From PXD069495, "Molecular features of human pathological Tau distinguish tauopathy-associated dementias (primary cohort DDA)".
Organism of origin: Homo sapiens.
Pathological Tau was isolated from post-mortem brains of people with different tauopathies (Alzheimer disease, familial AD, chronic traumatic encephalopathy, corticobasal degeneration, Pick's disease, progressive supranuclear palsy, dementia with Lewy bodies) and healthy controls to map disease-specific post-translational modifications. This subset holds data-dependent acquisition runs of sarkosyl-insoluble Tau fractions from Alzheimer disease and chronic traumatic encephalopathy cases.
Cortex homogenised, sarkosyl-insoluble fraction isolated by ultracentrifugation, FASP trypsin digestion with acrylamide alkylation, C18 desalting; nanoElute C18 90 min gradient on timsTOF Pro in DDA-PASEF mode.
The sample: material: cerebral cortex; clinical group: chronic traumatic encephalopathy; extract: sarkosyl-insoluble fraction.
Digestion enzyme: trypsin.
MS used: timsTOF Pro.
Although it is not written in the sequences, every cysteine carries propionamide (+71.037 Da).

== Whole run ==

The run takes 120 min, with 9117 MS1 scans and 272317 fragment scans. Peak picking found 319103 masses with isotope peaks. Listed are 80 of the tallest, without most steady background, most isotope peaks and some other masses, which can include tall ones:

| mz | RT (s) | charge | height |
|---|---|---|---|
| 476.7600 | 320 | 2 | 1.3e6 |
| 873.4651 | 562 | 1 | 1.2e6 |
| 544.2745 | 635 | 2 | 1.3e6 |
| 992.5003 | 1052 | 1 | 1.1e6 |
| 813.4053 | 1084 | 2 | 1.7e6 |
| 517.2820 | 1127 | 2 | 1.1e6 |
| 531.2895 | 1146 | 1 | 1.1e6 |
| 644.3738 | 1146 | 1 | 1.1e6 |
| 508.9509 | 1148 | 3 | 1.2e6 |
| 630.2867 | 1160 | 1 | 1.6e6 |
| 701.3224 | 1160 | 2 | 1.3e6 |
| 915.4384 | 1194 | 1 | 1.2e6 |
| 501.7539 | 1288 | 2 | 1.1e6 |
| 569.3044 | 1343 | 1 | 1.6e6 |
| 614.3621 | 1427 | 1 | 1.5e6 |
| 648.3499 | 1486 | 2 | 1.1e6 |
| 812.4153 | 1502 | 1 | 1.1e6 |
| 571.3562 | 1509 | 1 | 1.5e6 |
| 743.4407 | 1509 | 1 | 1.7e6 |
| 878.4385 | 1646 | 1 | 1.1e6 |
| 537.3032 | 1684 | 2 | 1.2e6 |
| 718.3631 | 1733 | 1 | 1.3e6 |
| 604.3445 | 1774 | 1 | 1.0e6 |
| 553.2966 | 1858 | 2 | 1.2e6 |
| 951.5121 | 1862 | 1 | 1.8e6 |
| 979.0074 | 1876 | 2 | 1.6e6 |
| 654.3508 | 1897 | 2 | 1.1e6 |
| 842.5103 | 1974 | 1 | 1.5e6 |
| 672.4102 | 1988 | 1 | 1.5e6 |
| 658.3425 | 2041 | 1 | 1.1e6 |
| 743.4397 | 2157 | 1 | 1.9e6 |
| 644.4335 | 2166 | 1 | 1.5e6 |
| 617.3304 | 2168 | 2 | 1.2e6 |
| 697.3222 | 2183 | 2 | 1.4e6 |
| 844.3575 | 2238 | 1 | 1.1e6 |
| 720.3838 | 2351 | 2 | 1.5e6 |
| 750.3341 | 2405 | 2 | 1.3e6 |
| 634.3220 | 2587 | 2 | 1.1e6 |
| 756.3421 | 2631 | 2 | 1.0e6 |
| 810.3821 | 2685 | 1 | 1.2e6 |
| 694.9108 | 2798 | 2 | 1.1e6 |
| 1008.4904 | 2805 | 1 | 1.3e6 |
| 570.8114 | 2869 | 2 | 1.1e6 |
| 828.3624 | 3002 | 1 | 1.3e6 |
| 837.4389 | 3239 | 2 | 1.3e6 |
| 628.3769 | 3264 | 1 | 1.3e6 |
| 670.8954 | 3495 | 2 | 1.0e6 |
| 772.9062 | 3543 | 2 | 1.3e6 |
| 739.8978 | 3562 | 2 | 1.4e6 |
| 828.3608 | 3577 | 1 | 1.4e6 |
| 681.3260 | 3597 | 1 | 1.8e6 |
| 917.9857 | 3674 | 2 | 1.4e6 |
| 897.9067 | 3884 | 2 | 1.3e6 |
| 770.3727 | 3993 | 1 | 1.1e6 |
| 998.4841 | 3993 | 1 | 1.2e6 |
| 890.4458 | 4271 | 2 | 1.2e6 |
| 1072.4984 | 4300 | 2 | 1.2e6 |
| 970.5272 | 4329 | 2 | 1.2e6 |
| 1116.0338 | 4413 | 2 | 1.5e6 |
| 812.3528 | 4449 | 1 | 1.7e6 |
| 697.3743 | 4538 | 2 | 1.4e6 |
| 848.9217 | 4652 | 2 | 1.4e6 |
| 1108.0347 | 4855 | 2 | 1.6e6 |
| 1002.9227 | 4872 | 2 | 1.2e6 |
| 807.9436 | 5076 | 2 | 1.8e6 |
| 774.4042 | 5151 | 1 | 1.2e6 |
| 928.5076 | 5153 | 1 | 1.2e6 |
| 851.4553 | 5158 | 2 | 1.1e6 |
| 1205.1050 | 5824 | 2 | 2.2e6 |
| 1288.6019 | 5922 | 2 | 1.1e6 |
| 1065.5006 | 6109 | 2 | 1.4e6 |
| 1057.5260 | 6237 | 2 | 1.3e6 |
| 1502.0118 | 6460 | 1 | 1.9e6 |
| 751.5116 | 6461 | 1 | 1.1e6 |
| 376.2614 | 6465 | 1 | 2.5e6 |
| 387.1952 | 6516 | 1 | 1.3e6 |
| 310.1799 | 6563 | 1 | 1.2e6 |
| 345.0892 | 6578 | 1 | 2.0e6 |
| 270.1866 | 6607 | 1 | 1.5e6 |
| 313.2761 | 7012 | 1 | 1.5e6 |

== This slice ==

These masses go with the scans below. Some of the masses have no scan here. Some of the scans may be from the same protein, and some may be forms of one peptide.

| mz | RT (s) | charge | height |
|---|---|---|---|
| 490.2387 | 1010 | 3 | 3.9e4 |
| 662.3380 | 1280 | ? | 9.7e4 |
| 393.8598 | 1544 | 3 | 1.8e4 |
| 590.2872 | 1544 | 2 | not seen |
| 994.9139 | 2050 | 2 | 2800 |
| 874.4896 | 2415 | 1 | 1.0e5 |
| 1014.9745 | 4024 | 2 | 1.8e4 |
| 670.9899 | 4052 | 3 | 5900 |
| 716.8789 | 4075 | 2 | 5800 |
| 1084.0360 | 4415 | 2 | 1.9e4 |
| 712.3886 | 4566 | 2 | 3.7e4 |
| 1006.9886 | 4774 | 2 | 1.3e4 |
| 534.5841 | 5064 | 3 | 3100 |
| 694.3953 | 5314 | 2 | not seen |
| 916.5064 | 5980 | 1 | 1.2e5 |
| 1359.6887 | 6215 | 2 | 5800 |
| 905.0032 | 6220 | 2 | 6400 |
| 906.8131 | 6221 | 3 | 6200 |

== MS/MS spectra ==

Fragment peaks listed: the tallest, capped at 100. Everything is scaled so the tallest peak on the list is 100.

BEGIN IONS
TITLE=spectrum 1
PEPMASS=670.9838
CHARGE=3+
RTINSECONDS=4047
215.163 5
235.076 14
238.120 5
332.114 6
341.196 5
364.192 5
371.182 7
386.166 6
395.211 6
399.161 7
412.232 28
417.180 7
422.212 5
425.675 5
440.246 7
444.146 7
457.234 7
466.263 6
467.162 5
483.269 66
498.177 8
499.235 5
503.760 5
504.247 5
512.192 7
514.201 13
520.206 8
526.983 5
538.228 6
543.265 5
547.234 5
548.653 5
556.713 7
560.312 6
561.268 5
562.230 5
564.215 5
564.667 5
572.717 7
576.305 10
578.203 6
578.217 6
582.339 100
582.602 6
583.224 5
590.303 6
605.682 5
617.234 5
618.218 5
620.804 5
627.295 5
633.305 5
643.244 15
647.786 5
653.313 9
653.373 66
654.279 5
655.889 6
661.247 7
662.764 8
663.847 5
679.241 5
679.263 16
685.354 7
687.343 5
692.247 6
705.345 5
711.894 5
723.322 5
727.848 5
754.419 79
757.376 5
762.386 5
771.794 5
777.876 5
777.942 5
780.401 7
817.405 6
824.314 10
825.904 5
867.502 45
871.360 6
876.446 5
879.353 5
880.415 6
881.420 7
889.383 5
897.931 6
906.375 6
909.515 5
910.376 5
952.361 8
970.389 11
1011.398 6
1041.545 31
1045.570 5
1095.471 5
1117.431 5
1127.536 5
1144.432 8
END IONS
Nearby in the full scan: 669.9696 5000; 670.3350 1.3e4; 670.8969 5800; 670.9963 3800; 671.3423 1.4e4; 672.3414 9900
Rank 1: SM(ox)IDDTYQCLTAVAGT(-h2o)PR
Estimated probability: 85%
Ions assigned: {"412.232": "y4", "483.269": "y5", "582.339": "y6", "653.373": "y7", "754.419": "y8", "867.502": "y9", "1041.545": "y10", "235.076": "b2", "578.217": "b5", "679.263": "b6", "970.389": "b8", "1144.432": "b9", "395.211": "y4-17", "576.305": "y11-18^2", "880.415": "y16-17^2", "661.247": "b6-18", "824.314": "b7-18", "952.361": "b8-18", "238.120": "int GT(-h2o)P"}

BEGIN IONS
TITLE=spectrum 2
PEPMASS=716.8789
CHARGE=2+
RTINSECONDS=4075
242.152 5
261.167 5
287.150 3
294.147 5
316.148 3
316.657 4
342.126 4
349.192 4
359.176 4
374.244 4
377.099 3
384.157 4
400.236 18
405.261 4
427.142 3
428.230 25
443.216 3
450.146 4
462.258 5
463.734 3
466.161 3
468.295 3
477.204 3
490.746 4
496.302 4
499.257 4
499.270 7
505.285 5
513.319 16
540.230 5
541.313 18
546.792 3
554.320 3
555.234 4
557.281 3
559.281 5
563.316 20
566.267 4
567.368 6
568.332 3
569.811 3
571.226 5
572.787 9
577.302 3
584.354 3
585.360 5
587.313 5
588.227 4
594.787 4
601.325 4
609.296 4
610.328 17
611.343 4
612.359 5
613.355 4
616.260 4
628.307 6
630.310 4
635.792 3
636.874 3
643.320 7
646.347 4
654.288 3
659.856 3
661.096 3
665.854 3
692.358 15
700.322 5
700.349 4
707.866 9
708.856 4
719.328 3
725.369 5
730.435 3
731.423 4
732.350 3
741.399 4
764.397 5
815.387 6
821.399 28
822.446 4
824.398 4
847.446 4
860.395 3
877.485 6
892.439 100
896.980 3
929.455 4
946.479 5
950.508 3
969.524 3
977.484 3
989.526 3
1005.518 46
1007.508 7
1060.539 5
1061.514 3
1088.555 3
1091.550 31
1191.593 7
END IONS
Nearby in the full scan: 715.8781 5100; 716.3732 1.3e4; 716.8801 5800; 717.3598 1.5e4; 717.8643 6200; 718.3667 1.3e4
Rank 1: LGAWLAEETSSLR
Estimated probability: 99%
Ions assigned: {"462.258": "y4", "563.316": "y5", "692.358": "y6", "821.399": "y7", "892.439": "y8", "1005.518": "y9", "1191.593": "y10", "242.152": "b3", "428.230": "b4", "541.313": "b5", "612.359": "b6", "741.399": "b7", "400.236": "a4", "513.319": "a5", "584.354": "a6", "707.866": "p-18^2", "443.216": "int LAEE"}

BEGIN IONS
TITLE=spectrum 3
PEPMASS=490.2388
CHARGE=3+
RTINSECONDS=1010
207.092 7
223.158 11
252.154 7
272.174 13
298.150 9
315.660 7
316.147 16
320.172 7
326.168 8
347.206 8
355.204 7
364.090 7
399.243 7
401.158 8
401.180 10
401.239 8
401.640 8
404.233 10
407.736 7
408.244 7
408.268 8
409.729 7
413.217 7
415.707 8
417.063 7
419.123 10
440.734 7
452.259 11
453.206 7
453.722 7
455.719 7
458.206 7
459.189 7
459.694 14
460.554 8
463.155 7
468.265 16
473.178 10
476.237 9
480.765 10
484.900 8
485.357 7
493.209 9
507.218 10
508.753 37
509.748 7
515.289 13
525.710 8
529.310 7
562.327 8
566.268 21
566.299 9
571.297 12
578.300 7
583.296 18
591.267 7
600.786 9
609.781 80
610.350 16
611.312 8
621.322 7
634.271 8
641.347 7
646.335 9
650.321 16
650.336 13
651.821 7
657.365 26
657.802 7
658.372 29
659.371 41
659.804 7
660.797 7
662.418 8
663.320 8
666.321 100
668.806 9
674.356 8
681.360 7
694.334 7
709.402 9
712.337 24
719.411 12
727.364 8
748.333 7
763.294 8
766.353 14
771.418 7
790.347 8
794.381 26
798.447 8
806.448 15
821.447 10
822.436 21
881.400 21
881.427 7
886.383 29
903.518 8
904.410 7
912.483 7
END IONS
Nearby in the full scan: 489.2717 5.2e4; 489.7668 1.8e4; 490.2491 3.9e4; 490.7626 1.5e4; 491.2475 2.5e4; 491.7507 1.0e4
Rank 1: HISDICEN(deam)GRPR
Estimated probability: 90%
Ions assigned: {"272.174": "y2", "508.753": "y8^2", "566.268": "y9^2", "609.781": "y10^2", "666.321": "y11^2", "453.206": "b4", "566.299": "b5", "468.265": "y4-17", "583.296": "y5-17", "712.337": "y6-17", "886.383": "y7-17", "600.786": "y10-18^2", "657.802": "y11-17^2", "320.172": "b3-18", "223.158": "a2", "419.123": "int CEN(deam)"}

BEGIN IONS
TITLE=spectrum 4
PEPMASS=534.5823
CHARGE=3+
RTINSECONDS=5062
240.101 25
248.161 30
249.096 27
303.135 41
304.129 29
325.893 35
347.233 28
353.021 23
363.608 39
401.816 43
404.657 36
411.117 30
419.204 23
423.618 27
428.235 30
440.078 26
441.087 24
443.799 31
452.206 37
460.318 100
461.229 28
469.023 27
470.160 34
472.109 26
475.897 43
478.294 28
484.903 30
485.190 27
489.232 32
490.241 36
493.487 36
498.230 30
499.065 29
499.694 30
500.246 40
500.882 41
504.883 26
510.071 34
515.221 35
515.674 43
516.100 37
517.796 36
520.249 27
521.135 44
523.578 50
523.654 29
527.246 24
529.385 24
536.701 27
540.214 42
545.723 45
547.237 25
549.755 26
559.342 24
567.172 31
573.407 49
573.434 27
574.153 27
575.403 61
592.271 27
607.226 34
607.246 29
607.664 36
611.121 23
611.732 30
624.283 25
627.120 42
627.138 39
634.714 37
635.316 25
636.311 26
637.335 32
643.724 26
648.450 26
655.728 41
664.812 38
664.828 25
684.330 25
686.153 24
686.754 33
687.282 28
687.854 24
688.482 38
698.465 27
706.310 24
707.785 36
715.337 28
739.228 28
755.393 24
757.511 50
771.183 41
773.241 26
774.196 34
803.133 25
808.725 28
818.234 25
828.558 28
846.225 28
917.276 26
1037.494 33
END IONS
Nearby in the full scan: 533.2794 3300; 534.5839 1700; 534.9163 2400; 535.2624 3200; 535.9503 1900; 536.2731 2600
Rank 1: NDSEQFAALLLVTK + an iron(III) ion in place of three protons (+52.911 Da) (site open)
Estimated probability: 40%
Ions assigned: {"248.161": "y2", "347.233": "y3", "460.318": "y4", "573.407": "y5", "757.511": "y7", "828.558": "y8", "499.065": "b4", "627.120": "b5", "774.196": "b6"}

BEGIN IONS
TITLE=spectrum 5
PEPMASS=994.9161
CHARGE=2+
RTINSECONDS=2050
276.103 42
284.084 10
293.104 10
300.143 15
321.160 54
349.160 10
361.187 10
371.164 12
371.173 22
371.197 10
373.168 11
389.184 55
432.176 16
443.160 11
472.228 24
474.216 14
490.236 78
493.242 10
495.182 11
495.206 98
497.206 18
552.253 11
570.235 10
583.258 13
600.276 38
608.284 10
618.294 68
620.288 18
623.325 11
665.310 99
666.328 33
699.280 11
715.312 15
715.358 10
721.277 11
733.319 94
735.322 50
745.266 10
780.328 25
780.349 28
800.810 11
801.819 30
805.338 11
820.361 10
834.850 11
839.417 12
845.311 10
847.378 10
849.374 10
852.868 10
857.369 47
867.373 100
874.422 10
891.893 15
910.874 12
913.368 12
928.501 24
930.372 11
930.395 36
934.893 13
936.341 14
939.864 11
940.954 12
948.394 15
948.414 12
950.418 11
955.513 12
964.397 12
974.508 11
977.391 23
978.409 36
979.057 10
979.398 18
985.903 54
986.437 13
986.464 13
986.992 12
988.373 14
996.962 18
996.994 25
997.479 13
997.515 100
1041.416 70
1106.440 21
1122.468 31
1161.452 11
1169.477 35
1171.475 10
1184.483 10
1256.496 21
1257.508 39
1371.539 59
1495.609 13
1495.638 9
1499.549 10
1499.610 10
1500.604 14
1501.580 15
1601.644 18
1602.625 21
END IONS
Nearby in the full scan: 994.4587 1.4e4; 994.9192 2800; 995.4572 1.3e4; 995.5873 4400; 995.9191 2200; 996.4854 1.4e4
Rank 1: CTLTQDSQCSDGLCCK
Estimated probability: 99%
Ions assigned: {"321.160": "y2", "495.206": "y3", "608.284": "y4", "665.310": "y5", "780.328": "y6", "867.373": "y7", "1041.416": "y8", "1169.477": "y9", "1256.496": "y10", "1371.539": "y11", "1499.610": "y12", "800.810": "y13^2", "857.369": "y14^2", "276.103": "b2", "389.184": "b3", "490.236": "b4", "618.294": "b5", "733.319": "b6", "820.361": "b7", "948.414": "b8", "1122.468": "b9", "849.374": "y7-18", "371.173": "b3-18", "472.228": "b4-18", "600.276": "b5-18", "715.312": "b6-18", "930.395": "b8-18", "361.187": "a3", "985.903": "p-18^2", "432.176": "int TQDS", "1500.604": "y12 M+1"}

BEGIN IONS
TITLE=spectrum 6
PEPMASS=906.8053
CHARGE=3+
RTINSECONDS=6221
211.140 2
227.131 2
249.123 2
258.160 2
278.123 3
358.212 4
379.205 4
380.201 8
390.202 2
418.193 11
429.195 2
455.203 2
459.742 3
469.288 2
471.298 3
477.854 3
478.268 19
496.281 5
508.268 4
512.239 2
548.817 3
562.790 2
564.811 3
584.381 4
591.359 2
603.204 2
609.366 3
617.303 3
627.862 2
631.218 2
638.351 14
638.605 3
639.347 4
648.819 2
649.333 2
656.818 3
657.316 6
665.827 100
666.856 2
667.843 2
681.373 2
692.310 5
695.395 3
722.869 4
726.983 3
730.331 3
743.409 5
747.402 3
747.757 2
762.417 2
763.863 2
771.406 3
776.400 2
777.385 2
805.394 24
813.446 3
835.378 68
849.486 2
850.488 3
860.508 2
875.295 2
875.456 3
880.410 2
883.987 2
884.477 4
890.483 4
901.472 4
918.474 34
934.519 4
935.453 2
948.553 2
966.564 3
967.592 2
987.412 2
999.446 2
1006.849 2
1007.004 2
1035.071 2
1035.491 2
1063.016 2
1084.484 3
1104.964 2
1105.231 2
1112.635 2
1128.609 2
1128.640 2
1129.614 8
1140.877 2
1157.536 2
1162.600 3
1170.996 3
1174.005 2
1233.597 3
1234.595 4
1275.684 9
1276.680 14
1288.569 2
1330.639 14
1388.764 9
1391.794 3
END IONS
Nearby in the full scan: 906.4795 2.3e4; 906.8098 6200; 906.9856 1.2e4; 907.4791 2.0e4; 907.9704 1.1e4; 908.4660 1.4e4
Rank 1: FELCQLLPLFLPPTTVPPECYR
Estimated probability: 99%
Ions assigned: {"512.239": "y3", "835.378": "y6", "418.193": "y6^2", "1035.491": "y8", "1233.597": "y10", "617.303": "y10^2", "1330.639": "y11", "665.827": "y11^2", "390.202": "b3", "692.310": "b5", "805.394": "b6", "918.474": "b7", "1128.609": "b9", "1275.684": "b10", "1388.764": "b11", "656.818": "y11-18^2", "657.316": "y11-17^2", "249.123": "a2", "890.483": "a7", "358.212": "int PLF", "471.298": "int LPLF", "496.281": "int PPTTV", "1234.595": "y10 M+1"}

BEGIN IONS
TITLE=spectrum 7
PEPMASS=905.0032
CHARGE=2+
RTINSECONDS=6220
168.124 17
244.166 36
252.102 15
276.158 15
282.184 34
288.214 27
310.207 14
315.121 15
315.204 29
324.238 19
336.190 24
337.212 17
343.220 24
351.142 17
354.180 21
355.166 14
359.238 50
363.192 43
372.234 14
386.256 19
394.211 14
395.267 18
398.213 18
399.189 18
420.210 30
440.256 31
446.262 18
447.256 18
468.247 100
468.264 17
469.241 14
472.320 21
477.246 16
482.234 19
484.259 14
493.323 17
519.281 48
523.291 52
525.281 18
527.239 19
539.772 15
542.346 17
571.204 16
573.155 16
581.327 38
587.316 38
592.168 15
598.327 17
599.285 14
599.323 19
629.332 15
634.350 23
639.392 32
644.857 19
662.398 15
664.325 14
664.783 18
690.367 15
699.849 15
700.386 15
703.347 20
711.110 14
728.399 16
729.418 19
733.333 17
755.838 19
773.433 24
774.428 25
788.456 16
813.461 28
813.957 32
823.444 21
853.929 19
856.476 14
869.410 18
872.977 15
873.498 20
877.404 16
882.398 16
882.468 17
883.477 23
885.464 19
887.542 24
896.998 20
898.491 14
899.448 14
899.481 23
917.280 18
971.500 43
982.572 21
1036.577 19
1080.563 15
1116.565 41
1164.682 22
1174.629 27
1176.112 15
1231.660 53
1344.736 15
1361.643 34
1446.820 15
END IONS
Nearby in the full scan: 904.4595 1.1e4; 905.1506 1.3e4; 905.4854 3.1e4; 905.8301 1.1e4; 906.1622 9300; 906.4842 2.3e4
Rank 1: (pyro)-EAIGAVIHYLLQVGSEK
Estimated probability: 35%
Ions assigned: {"276.158": "y2", "363.192": "y3", "420.210": "y4", "519.281": "y5", "873.498": "y8", "1036.577": "y9", "587.316": "y10^2", "813.957": "y15^2", "523.291": "b6", "773.433": "b8", "1446.820": "b14", "629.332": "y6-18", "856.476": "y8-17", "823.444": "b16-17^2"}

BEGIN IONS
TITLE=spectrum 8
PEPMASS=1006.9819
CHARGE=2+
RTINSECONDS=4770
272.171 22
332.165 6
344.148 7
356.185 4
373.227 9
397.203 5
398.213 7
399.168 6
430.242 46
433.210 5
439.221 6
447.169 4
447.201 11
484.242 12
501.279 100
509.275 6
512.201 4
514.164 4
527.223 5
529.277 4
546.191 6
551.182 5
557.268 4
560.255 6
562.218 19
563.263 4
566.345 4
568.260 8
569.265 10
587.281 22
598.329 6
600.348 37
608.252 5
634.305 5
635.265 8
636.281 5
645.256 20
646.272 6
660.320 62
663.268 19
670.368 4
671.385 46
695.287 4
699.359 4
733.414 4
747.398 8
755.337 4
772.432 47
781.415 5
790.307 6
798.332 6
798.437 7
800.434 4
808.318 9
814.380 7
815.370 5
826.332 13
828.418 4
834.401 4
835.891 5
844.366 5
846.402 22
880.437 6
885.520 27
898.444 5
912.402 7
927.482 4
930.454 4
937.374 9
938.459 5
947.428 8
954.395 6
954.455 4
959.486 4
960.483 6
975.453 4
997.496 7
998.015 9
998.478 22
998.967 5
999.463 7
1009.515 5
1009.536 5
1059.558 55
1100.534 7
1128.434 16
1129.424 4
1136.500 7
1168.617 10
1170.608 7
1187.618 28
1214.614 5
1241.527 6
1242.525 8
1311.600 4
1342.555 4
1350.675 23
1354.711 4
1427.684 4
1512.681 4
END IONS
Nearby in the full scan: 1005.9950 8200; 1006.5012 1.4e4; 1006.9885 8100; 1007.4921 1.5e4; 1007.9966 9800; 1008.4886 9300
Rank 1: SMIDDTYQCLTAVAGTPR
Estimated probability: 99%
Ions assigned: {"272.171": "y2", "430.242": "y4", "501.279": "y5", "600.348": "y6", "671.385": "y7", "772.432": "y8", "885.520": "y9", "1059.558": "y10", "1187.618": "y11", "1350.675": "y12", "332.165": "b3", "562.218": "b5", "663.268": "b6", "826.332": "b7", "954.395": "b8", "1128.434": "b9", "1241.527": "b10", "1342.555": "b11", "1512.681": "b13", "1170.608": "y11-17", "954.455": "y17-18^2", "645.256": "b6-18", "808.318": "b7-18", "937.374": "b8-17", "798.332": "a7", "998.478": "p-17^2", "344.148": "int IDD", "1242.525": "b10 M+1"}
Likely also present: VELSEQQLQLWPSDVDK, 2+, precursor 1007.51. Ions: y6 660.320, y7 846.402, b8 927.482, y8 959.486, b10 1168.617, b11 1354.711

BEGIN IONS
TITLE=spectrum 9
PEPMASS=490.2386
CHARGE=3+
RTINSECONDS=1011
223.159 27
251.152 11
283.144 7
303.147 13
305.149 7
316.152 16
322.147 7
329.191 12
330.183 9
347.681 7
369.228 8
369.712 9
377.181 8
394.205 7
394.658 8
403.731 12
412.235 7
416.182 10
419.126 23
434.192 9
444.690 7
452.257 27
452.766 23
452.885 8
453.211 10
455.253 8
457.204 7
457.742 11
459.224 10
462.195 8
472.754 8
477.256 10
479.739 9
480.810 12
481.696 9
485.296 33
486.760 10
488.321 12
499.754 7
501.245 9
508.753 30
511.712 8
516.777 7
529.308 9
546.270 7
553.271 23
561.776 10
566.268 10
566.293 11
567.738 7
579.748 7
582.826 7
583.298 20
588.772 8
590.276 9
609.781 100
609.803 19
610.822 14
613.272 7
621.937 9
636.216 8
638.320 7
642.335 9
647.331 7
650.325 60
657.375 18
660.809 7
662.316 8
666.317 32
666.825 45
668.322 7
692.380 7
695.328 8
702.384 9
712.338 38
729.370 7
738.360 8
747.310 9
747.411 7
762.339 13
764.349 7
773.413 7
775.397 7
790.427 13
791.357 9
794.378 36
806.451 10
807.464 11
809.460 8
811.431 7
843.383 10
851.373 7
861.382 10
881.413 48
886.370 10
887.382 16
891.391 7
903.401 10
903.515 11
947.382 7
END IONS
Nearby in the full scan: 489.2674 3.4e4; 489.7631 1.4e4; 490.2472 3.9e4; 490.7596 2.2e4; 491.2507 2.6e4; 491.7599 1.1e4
Same precursor as scan 3 and at about the same time. Shared peaks include scan 3's b4, b5, y8^2, y9^2, y10^2 and y11^2.
Rank 1: HISDICEN(deam)GRPR
Estimated probability: 98%
Ions assigned: {"485.296": "y4", "729.370": "y6", "903.401": "y7", "508.753": "y8^2", "566.268": "y9^2", "609.781": "y10^2", "666.317": "y11^2", "251.152": "b2", "453.211": "b4", "566.293": "b5", "583.298": "y5-17", "712.338": "y6-17", "886.370": "y7-17", "499.754": "y8-18^2", "851.373": "b7-18", "590.276": "b10-18^2", "223.159": "a2", "316.152": "int ISD", "419.126": "int CEN(deam)", "666.825": "y11^2 M+1"}

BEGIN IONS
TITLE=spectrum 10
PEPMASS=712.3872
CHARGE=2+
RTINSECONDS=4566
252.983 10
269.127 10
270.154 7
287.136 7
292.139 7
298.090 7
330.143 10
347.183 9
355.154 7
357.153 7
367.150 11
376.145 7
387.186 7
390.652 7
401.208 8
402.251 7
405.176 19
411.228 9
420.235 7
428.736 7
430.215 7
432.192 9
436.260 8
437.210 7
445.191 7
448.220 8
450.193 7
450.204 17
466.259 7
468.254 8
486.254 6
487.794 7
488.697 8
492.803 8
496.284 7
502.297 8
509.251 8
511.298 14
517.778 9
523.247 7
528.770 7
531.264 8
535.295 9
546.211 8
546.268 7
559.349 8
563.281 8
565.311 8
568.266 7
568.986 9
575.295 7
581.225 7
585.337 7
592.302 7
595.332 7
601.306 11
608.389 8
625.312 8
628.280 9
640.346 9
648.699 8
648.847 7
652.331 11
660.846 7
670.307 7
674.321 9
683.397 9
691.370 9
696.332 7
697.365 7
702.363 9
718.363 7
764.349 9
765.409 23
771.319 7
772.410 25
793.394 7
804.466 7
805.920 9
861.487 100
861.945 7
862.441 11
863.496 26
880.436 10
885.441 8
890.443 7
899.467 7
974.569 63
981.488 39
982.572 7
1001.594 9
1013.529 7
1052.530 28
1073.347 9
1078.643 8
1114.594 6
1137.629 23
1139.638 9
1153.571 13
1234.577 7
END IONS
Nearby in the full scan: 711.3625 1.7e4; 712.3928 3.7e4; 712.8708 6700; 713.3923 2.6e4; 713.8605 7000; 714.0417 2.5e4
Rank 1: SGAAYIGGICSLLK
Estimated probability: 90%
Ions assigned: {"804.466": "y7", "861.487": "y8", "974.569": "y9", "487.794": "y9^2", "1137.629": "y10", "640.346": "y12^2", "287.136": "b4", "450.193": "b5", "563.281": "b6", "269.127": "b4-18", "432.192": "b5-18", "772.410": "b9-18"}

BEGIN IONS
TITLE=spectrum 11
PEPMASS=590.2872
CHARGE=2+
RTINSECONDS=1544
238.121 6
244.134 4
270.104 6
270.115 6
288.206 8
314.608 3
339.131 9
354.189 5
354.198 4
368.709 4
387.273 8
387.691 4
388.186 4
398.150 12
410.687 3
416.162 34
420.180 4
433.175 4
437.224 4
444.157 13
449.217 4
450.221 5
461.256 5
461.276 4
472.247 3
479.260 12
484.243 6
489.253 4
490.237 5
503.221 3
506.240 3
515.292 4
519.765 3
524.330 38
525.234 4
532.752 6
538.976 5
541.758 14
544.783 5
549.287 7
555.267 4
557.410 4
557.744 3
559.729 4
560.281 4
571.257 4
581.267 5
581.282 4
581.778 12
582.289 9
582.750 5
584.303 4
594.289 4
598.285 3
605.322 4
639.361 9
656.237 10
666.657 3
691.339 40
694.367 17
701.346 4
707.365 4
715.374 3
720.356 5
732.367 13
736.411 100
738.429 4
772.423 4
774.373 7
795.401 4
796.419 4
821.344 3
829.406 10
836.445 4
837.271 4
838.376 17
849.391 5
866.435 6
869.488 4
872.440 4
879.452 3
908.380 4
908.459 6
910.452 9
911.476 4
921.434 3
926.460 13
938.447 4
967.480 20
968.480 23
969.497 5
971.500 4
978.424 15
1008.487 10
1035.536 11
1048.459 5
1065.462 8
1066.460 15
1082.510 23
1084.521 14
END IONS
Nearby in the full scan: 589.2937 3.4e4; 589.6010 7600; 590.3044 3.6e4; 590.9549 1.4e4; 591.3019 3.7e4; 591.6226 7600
Rank 1: PDGCPDHVLR
Estimated probability: 99%
Ions assigned: {"288.206": "y2", "387.273": "y3", "524.330": "y4", "639.361": "y5", "736.411": "y6", "368.709": "y6^2", "910.452": "y7", "967.480": "y8", "484.243": "y8^2", "1082.510": "y9", "541.758": "y9^2", "270.104": "b3", "444.157": "b4", "656.237": "b6", "503.221": "b9^2", "532.752": "y9-18^2", "416.162": "a4", "581.282": "p-18^2", "581.778": "p-17^2", "449.217": "int PDHV", "968.480": "y8 M+1"}

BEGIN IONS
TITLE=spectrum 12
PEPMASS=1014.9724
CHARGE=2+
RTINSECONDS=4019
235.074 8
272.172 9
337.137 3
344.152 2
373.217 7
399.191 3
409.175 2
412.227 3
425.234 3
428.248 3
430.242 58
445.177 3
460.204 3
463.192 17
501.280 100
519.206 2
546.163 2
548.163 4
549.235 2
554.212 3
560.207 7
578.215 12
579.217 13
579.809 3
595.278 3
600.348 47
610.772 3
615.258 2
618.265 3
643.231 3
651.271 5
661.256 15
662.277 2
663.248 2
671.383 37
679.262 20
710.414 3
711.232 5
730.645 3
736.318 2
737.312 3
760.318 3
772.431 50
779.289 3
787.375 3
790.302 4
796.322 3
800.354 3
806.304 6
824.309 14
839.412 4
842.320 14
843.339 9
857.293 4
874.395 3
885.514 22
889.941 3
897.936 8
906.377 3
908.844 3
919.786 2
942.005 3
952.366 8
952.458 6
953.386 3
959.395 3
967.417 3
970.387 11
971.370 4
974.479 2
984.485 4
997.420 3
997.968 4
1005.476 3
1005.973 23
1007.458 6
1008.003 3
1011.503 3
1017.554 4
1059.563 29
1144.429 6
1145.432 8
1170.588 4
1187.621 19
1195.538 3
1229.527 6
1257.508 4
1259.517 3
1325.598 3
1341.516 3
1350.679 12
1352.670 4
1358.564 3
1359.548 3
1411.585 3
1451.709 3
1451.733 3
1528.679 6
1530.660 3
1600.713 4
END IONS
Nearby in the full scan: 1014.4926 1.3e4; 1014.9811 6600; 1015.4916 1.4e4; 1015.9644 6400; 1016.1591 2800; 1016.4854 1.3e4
Relative to scan 8, the neutral mass is about 15.98 Da heavier. Shared peaks include scan 8's y5, y6, y7, y8, y9, y10, y11 and y12. Moved by the same mass: that scan's b6 to 679.262, b7 to 842.320, b8 to 970.387, b9 to 1144.429, b10 to 1257.508.
Rank 1: SM(ox)IDDTYQCLTAVAGTPR
Estimated probability: 99%
Ions assigned: {"272.172": "y2", "373.217": "y3", "430.242": "y4", "501.280": "y5", "600.348": "y6", "671.383": "y7", "772.431": "y8", "885.514": "y9", "1059.563": "y10", "1187.621": "y11", "1350.679": "y12", "1451.733": "y13", "897.936": "y16^2", "235.074": "b2", "463.192": "b4", "578.215": "b5", "679.262": "b6", "842.320": "b7", "970.387": "b8", "1144.429": "b9", "1257.508": "b10", "1358.564": "b11", "1528.679": "b13", "412.227": "y4-18", "1170.588": "y11-17", "399.191": "b4-64", "445.177": "b4-18", "560.207": "b5-18", "661.256": "b6-18", "824.309": "b7-18", "952.366": "b8-18", "1411.585": "b12-18", "1229.527": "a10", "1005.973": "p-18^2", "1145.432": "b9 M+1"}

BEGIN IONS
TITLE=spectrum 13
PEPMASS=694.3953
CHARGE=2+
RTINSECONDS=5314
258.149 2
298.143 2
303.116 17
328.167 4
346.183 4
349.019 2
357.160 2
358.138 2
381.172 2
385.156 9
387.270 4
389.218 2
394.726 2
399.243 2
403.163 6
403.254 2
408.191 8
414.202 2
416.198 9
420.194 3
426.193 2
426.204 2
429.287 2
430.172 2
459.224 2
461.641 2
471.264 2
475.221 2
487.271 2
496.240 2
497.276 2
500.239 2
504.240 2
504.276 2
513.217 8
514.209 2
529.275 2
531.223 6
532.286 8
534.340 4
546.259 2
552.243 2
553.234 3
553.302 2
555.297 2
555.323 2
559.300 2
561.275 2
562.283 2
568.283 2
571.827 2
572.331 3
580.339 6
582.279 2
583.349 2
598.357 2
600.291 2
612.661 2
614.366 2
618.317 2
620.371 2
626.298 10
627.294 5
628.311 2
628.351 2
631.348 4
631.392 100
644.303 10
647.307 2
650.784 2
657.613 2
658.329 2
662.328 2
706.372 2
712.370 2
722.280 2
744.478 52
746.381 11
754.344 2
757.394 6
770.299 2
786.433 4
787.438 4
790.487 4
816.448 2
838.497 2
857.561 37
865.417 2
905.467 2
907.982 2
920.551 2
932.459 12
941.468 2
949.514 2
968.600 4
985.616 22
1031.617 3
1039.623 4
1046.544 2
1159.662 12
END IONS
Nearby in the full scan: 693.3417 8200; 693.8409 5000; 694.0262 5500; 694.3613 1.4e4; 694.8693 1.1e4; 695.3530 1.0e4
Rank 1: EVCQLLPFLVR
Estimated probability: 99%
Ions assigned: {"387.270": "y3", "534.340": "y4", "631.392": "y5", "744.478": "y6", "857.561": "y7", "429.287": "y7^2", "985.616": "y8", "1159.662": "y9", "580.339": "y9^2", "403.163": "b3", "531.223": "b4", "644.303": "b5", "757.394": "b6", "614.366": "y5-17", "968.600": "y8-17", "571.827": "y9-17^2", "385.156": "b3-18", "513.217": "b4-18", "626.298": "b5-18", "416.198": "int CQL", "572.331": "y9-17^2 M+1"}

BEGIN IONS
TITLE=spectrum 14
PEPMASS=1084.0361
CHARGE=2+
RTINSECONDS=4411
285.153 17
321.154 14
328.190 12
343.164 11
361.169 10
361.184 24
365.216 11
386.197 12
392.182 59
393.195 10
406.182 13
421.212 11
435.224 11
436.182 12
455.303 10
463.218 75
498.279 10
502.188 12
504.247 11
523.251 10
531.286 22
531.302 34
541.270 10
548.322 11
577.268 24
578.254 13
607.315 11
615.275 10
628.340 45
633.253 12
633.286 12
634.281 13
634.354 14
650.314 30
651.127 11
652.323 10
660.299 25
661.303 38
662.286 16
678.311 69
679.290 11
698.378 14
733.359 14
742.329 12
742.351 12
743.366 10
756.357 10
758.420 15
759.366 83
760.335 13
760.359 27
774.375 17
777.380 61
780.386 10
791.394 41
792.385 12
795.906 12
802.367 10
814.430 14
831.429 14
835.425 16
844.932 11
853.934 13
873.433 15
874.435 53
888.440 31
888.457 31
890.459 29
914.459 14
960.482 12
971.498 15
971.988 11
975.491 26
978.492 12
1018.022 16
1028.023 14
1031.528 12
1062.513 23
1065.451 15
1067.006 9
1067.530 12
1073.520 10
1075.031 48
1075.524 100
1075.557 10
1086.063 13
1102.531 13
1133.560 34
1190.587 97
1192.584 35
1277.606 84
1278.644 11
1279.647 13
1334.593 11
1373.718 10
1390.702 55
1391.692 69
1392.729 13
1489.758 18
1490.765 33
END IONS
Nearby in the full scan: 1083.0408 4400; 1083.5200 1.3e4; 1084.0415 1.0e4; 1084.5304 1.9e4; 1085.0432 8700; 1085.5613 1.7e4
Rank 1: ATSAVVITSTSGDSIVSTSMPR
Estimated probability: 60%
Ions assigned: {"678.311": "y6", "777.380": "y7", "890.459": "y8", "1075.557": "b12", "1190.587": "b13", "1277.606": "b14", "1390.702": "b15", "1489.758": "b16", "660.299": "y6-18", "661.303": "y6-17", "759.366": "y7-18", "760.359": "y7-17", "873.433": "y8-17", "960.482": "y9-17", "1075.031": "p-18^2", "1075.524": "p-17^2"}

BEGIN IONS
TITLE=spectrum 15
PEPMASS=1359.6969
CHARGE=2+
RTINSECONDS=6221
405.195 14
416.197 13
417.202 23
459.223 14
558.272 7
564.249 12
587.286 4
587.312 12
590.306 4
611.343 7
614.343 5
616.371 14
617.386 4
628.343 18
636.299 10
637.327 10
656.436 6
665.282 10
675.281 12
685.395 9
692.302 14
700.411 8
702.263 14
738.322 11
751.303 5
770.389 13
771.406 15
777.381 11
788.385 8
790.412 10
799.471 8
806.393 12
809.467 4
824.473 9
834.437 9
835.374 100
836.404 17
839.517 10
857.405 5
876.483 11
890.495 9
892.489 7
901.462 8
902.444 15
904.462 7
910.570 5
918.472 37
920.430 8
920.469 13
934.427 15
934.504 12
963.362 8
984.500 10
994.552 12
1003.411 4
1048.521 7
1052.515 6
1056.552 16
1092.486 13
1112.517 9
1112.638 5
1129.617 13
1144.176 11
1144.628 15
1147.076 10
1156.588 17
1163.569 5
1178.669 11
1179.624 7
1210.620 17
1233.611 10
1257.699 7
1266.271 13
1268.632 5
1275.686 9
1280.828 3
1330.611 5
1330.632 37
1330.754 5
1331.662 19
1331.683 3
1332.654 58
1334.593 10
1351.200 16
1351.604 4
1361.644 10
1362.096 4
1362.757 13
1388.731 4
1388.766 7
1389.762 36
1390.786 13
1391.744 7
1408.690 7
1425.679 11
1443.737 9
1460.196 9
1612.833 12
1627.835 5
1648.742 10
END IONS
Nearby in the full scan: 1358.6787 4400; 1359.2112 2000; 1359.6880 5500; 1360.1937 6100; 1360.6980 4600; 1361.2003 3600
Same neutral mass as scan 6, in a different charge state and at about the same time. Shared peaks include scan 6's b5, b7, b10, b11, y6, y10 and y11.
Rank 1: FELCQLLPLFLPPTTVPPECYR
Estimated probability: 90%
Ions assigned: {"738.322": "y5", "835.374": "y6", "934.427": "y7", "1233.611": "y10", "1330.632": "y11", "1443.737": "y12", "564.249": "b4", "692.302": "b5", "918.472": "b7", "1275.686": "b10", "1388.766": "b11", "1156.588": "y19-17^2", "675.281": "b5-17", "901.462": "b7-17", "1351.200": "p-17^2", "416.197": "int LCQ"}

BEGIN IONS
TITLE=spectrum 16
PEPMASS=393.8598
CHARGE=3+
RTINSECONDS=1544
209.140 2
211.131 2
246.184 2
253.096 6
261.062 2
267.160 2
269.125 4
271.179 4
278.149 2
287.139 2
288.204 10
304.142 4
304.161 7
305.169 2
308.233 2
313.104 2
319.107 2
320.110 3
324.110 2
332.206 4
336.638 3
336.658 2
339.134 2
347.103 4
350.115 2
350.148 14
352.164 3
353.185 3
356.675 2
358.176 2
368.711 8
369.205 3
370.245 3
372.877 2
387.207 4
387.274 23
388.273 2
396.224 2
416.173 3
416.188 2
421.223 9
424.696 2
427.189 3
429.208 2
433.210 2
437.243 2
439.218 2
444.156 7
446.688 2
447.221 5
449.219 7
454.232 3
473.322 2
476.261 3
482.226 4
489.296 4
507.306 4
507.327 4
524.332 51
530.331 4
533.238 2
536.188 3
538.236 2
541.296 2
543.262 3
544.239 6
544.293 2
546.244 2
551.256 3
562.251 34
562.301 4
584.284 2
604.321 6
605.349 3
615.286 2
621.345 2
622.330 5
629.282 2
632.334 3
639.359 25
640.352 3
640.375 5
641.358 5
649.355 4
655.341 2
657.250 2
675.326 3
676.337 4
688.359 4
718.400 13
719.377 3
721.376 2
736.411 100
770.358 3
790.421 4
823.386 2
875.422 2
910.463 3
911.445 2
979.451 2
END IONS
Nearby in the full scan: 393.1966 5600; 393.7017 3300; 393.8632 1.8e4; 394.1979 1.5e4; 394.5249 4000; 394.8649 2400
Same neutral mass as scan 11, at another charge and at about the same time. Shared peaks include scan 11's b4, y2, y3, y4, y5, y6, y6^2 and y7.
Rank 1: PDGCPDHVLR
Estimated probability: 99%
Ions assigned: {"288.204": "y2", "387.274": "y3", "524.332": "y4", "639.359": "y5", "736.411": "y6", "368.711": "y6^2", "910.463": "y7", "444.156": "b4", "446.688": "b8^2", "271.179": "y2-17", "370.245": "y3-17", "507.306": "y4-17", "621.345": "y5-18", "622.330": "y5-17", "718.400": "y6-18", "447.221": "y7-17^2", "253.096": "int DH", "347.103": "int DGC", "350.148": "int PDH", "352.164": "int DHV", "449.219": "int PDHV", "562.301": "int PDHVL"}

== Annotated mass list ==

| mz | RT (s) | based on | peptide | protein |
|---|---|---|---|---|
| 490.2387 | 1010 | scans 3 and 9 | HISDICEN(deam)GRPR | ADAM22 |
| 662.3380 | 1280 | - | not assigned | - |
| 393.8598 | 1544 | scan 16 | PDGCPDHVLR | NCDN |
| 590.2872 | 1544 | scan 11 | PDGCPDHVLR | NCDN |
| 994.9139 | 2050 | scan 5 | CTLTQDSQCSDGLCCK | ADAM22 |
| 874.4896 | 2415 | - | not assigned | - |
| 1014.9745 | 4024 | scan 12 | SM(ox)IDDTYQCLTAVAGTPR | NCDN |
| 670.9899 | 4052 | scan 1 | SM(ox)IDDTYQCLTAVAGT(-h2o)PR | NCDN |
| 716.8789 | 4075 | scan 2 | LGAWLAEETSSLR | NCDN |
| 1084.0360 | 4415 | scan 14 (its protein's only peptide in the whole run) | ATSAVVITSTSGDSIVSTSMPR (uncertain) | MUC16, if the peptide is right (rests on one peptide) |
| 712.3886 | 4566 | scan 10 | SGAAYIGGICSLLK | ADAM22 |
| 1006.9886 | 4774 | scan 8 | SMIDDTYQCLTAVAGTPR | NCDN |
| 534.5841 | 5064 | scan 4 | NDSEQFAALLLVTK, carrying an iron(III) ion in place of three protons (+52.911 Da) at an undetermined site (only a guess) | NCDN, if the peptide is right |
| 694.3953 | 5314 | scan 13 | EVCQLLPFLVR | NCDN |
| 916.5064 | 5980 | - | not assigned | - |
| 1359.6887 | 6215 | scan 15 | FELCQLLPLFLPPTTVPPECYR | NCDN |
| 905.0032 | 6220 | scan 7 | (pyro)-EAIGAVIHYLLQVGSEK (only a guess) | NCDN, if the peptide is right |
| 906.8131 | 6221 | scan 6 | FELCQLLPLFLPPTTVPPECYR | NCDN |

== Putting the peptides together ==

- Scans 1, 2, 6, 8, 11, 12, 13, 15 and 16: 5 peptides of Neurochondrin (NCDN, Q9UBB6). These scans cover residues 95-104, 150-167, 238-259, 399-411 and 413-423 of its 729 residues. Scans 4 and 7 may belong here too.
- Scans 3, 5, 9 and 10: 3 peptides of Disintegrin and metalloproteinase domain-containing protein 22 (ADAM22, Q9P0K1). These scans cover residues 340-353, 477-492 and 820-831 of its 906 residues.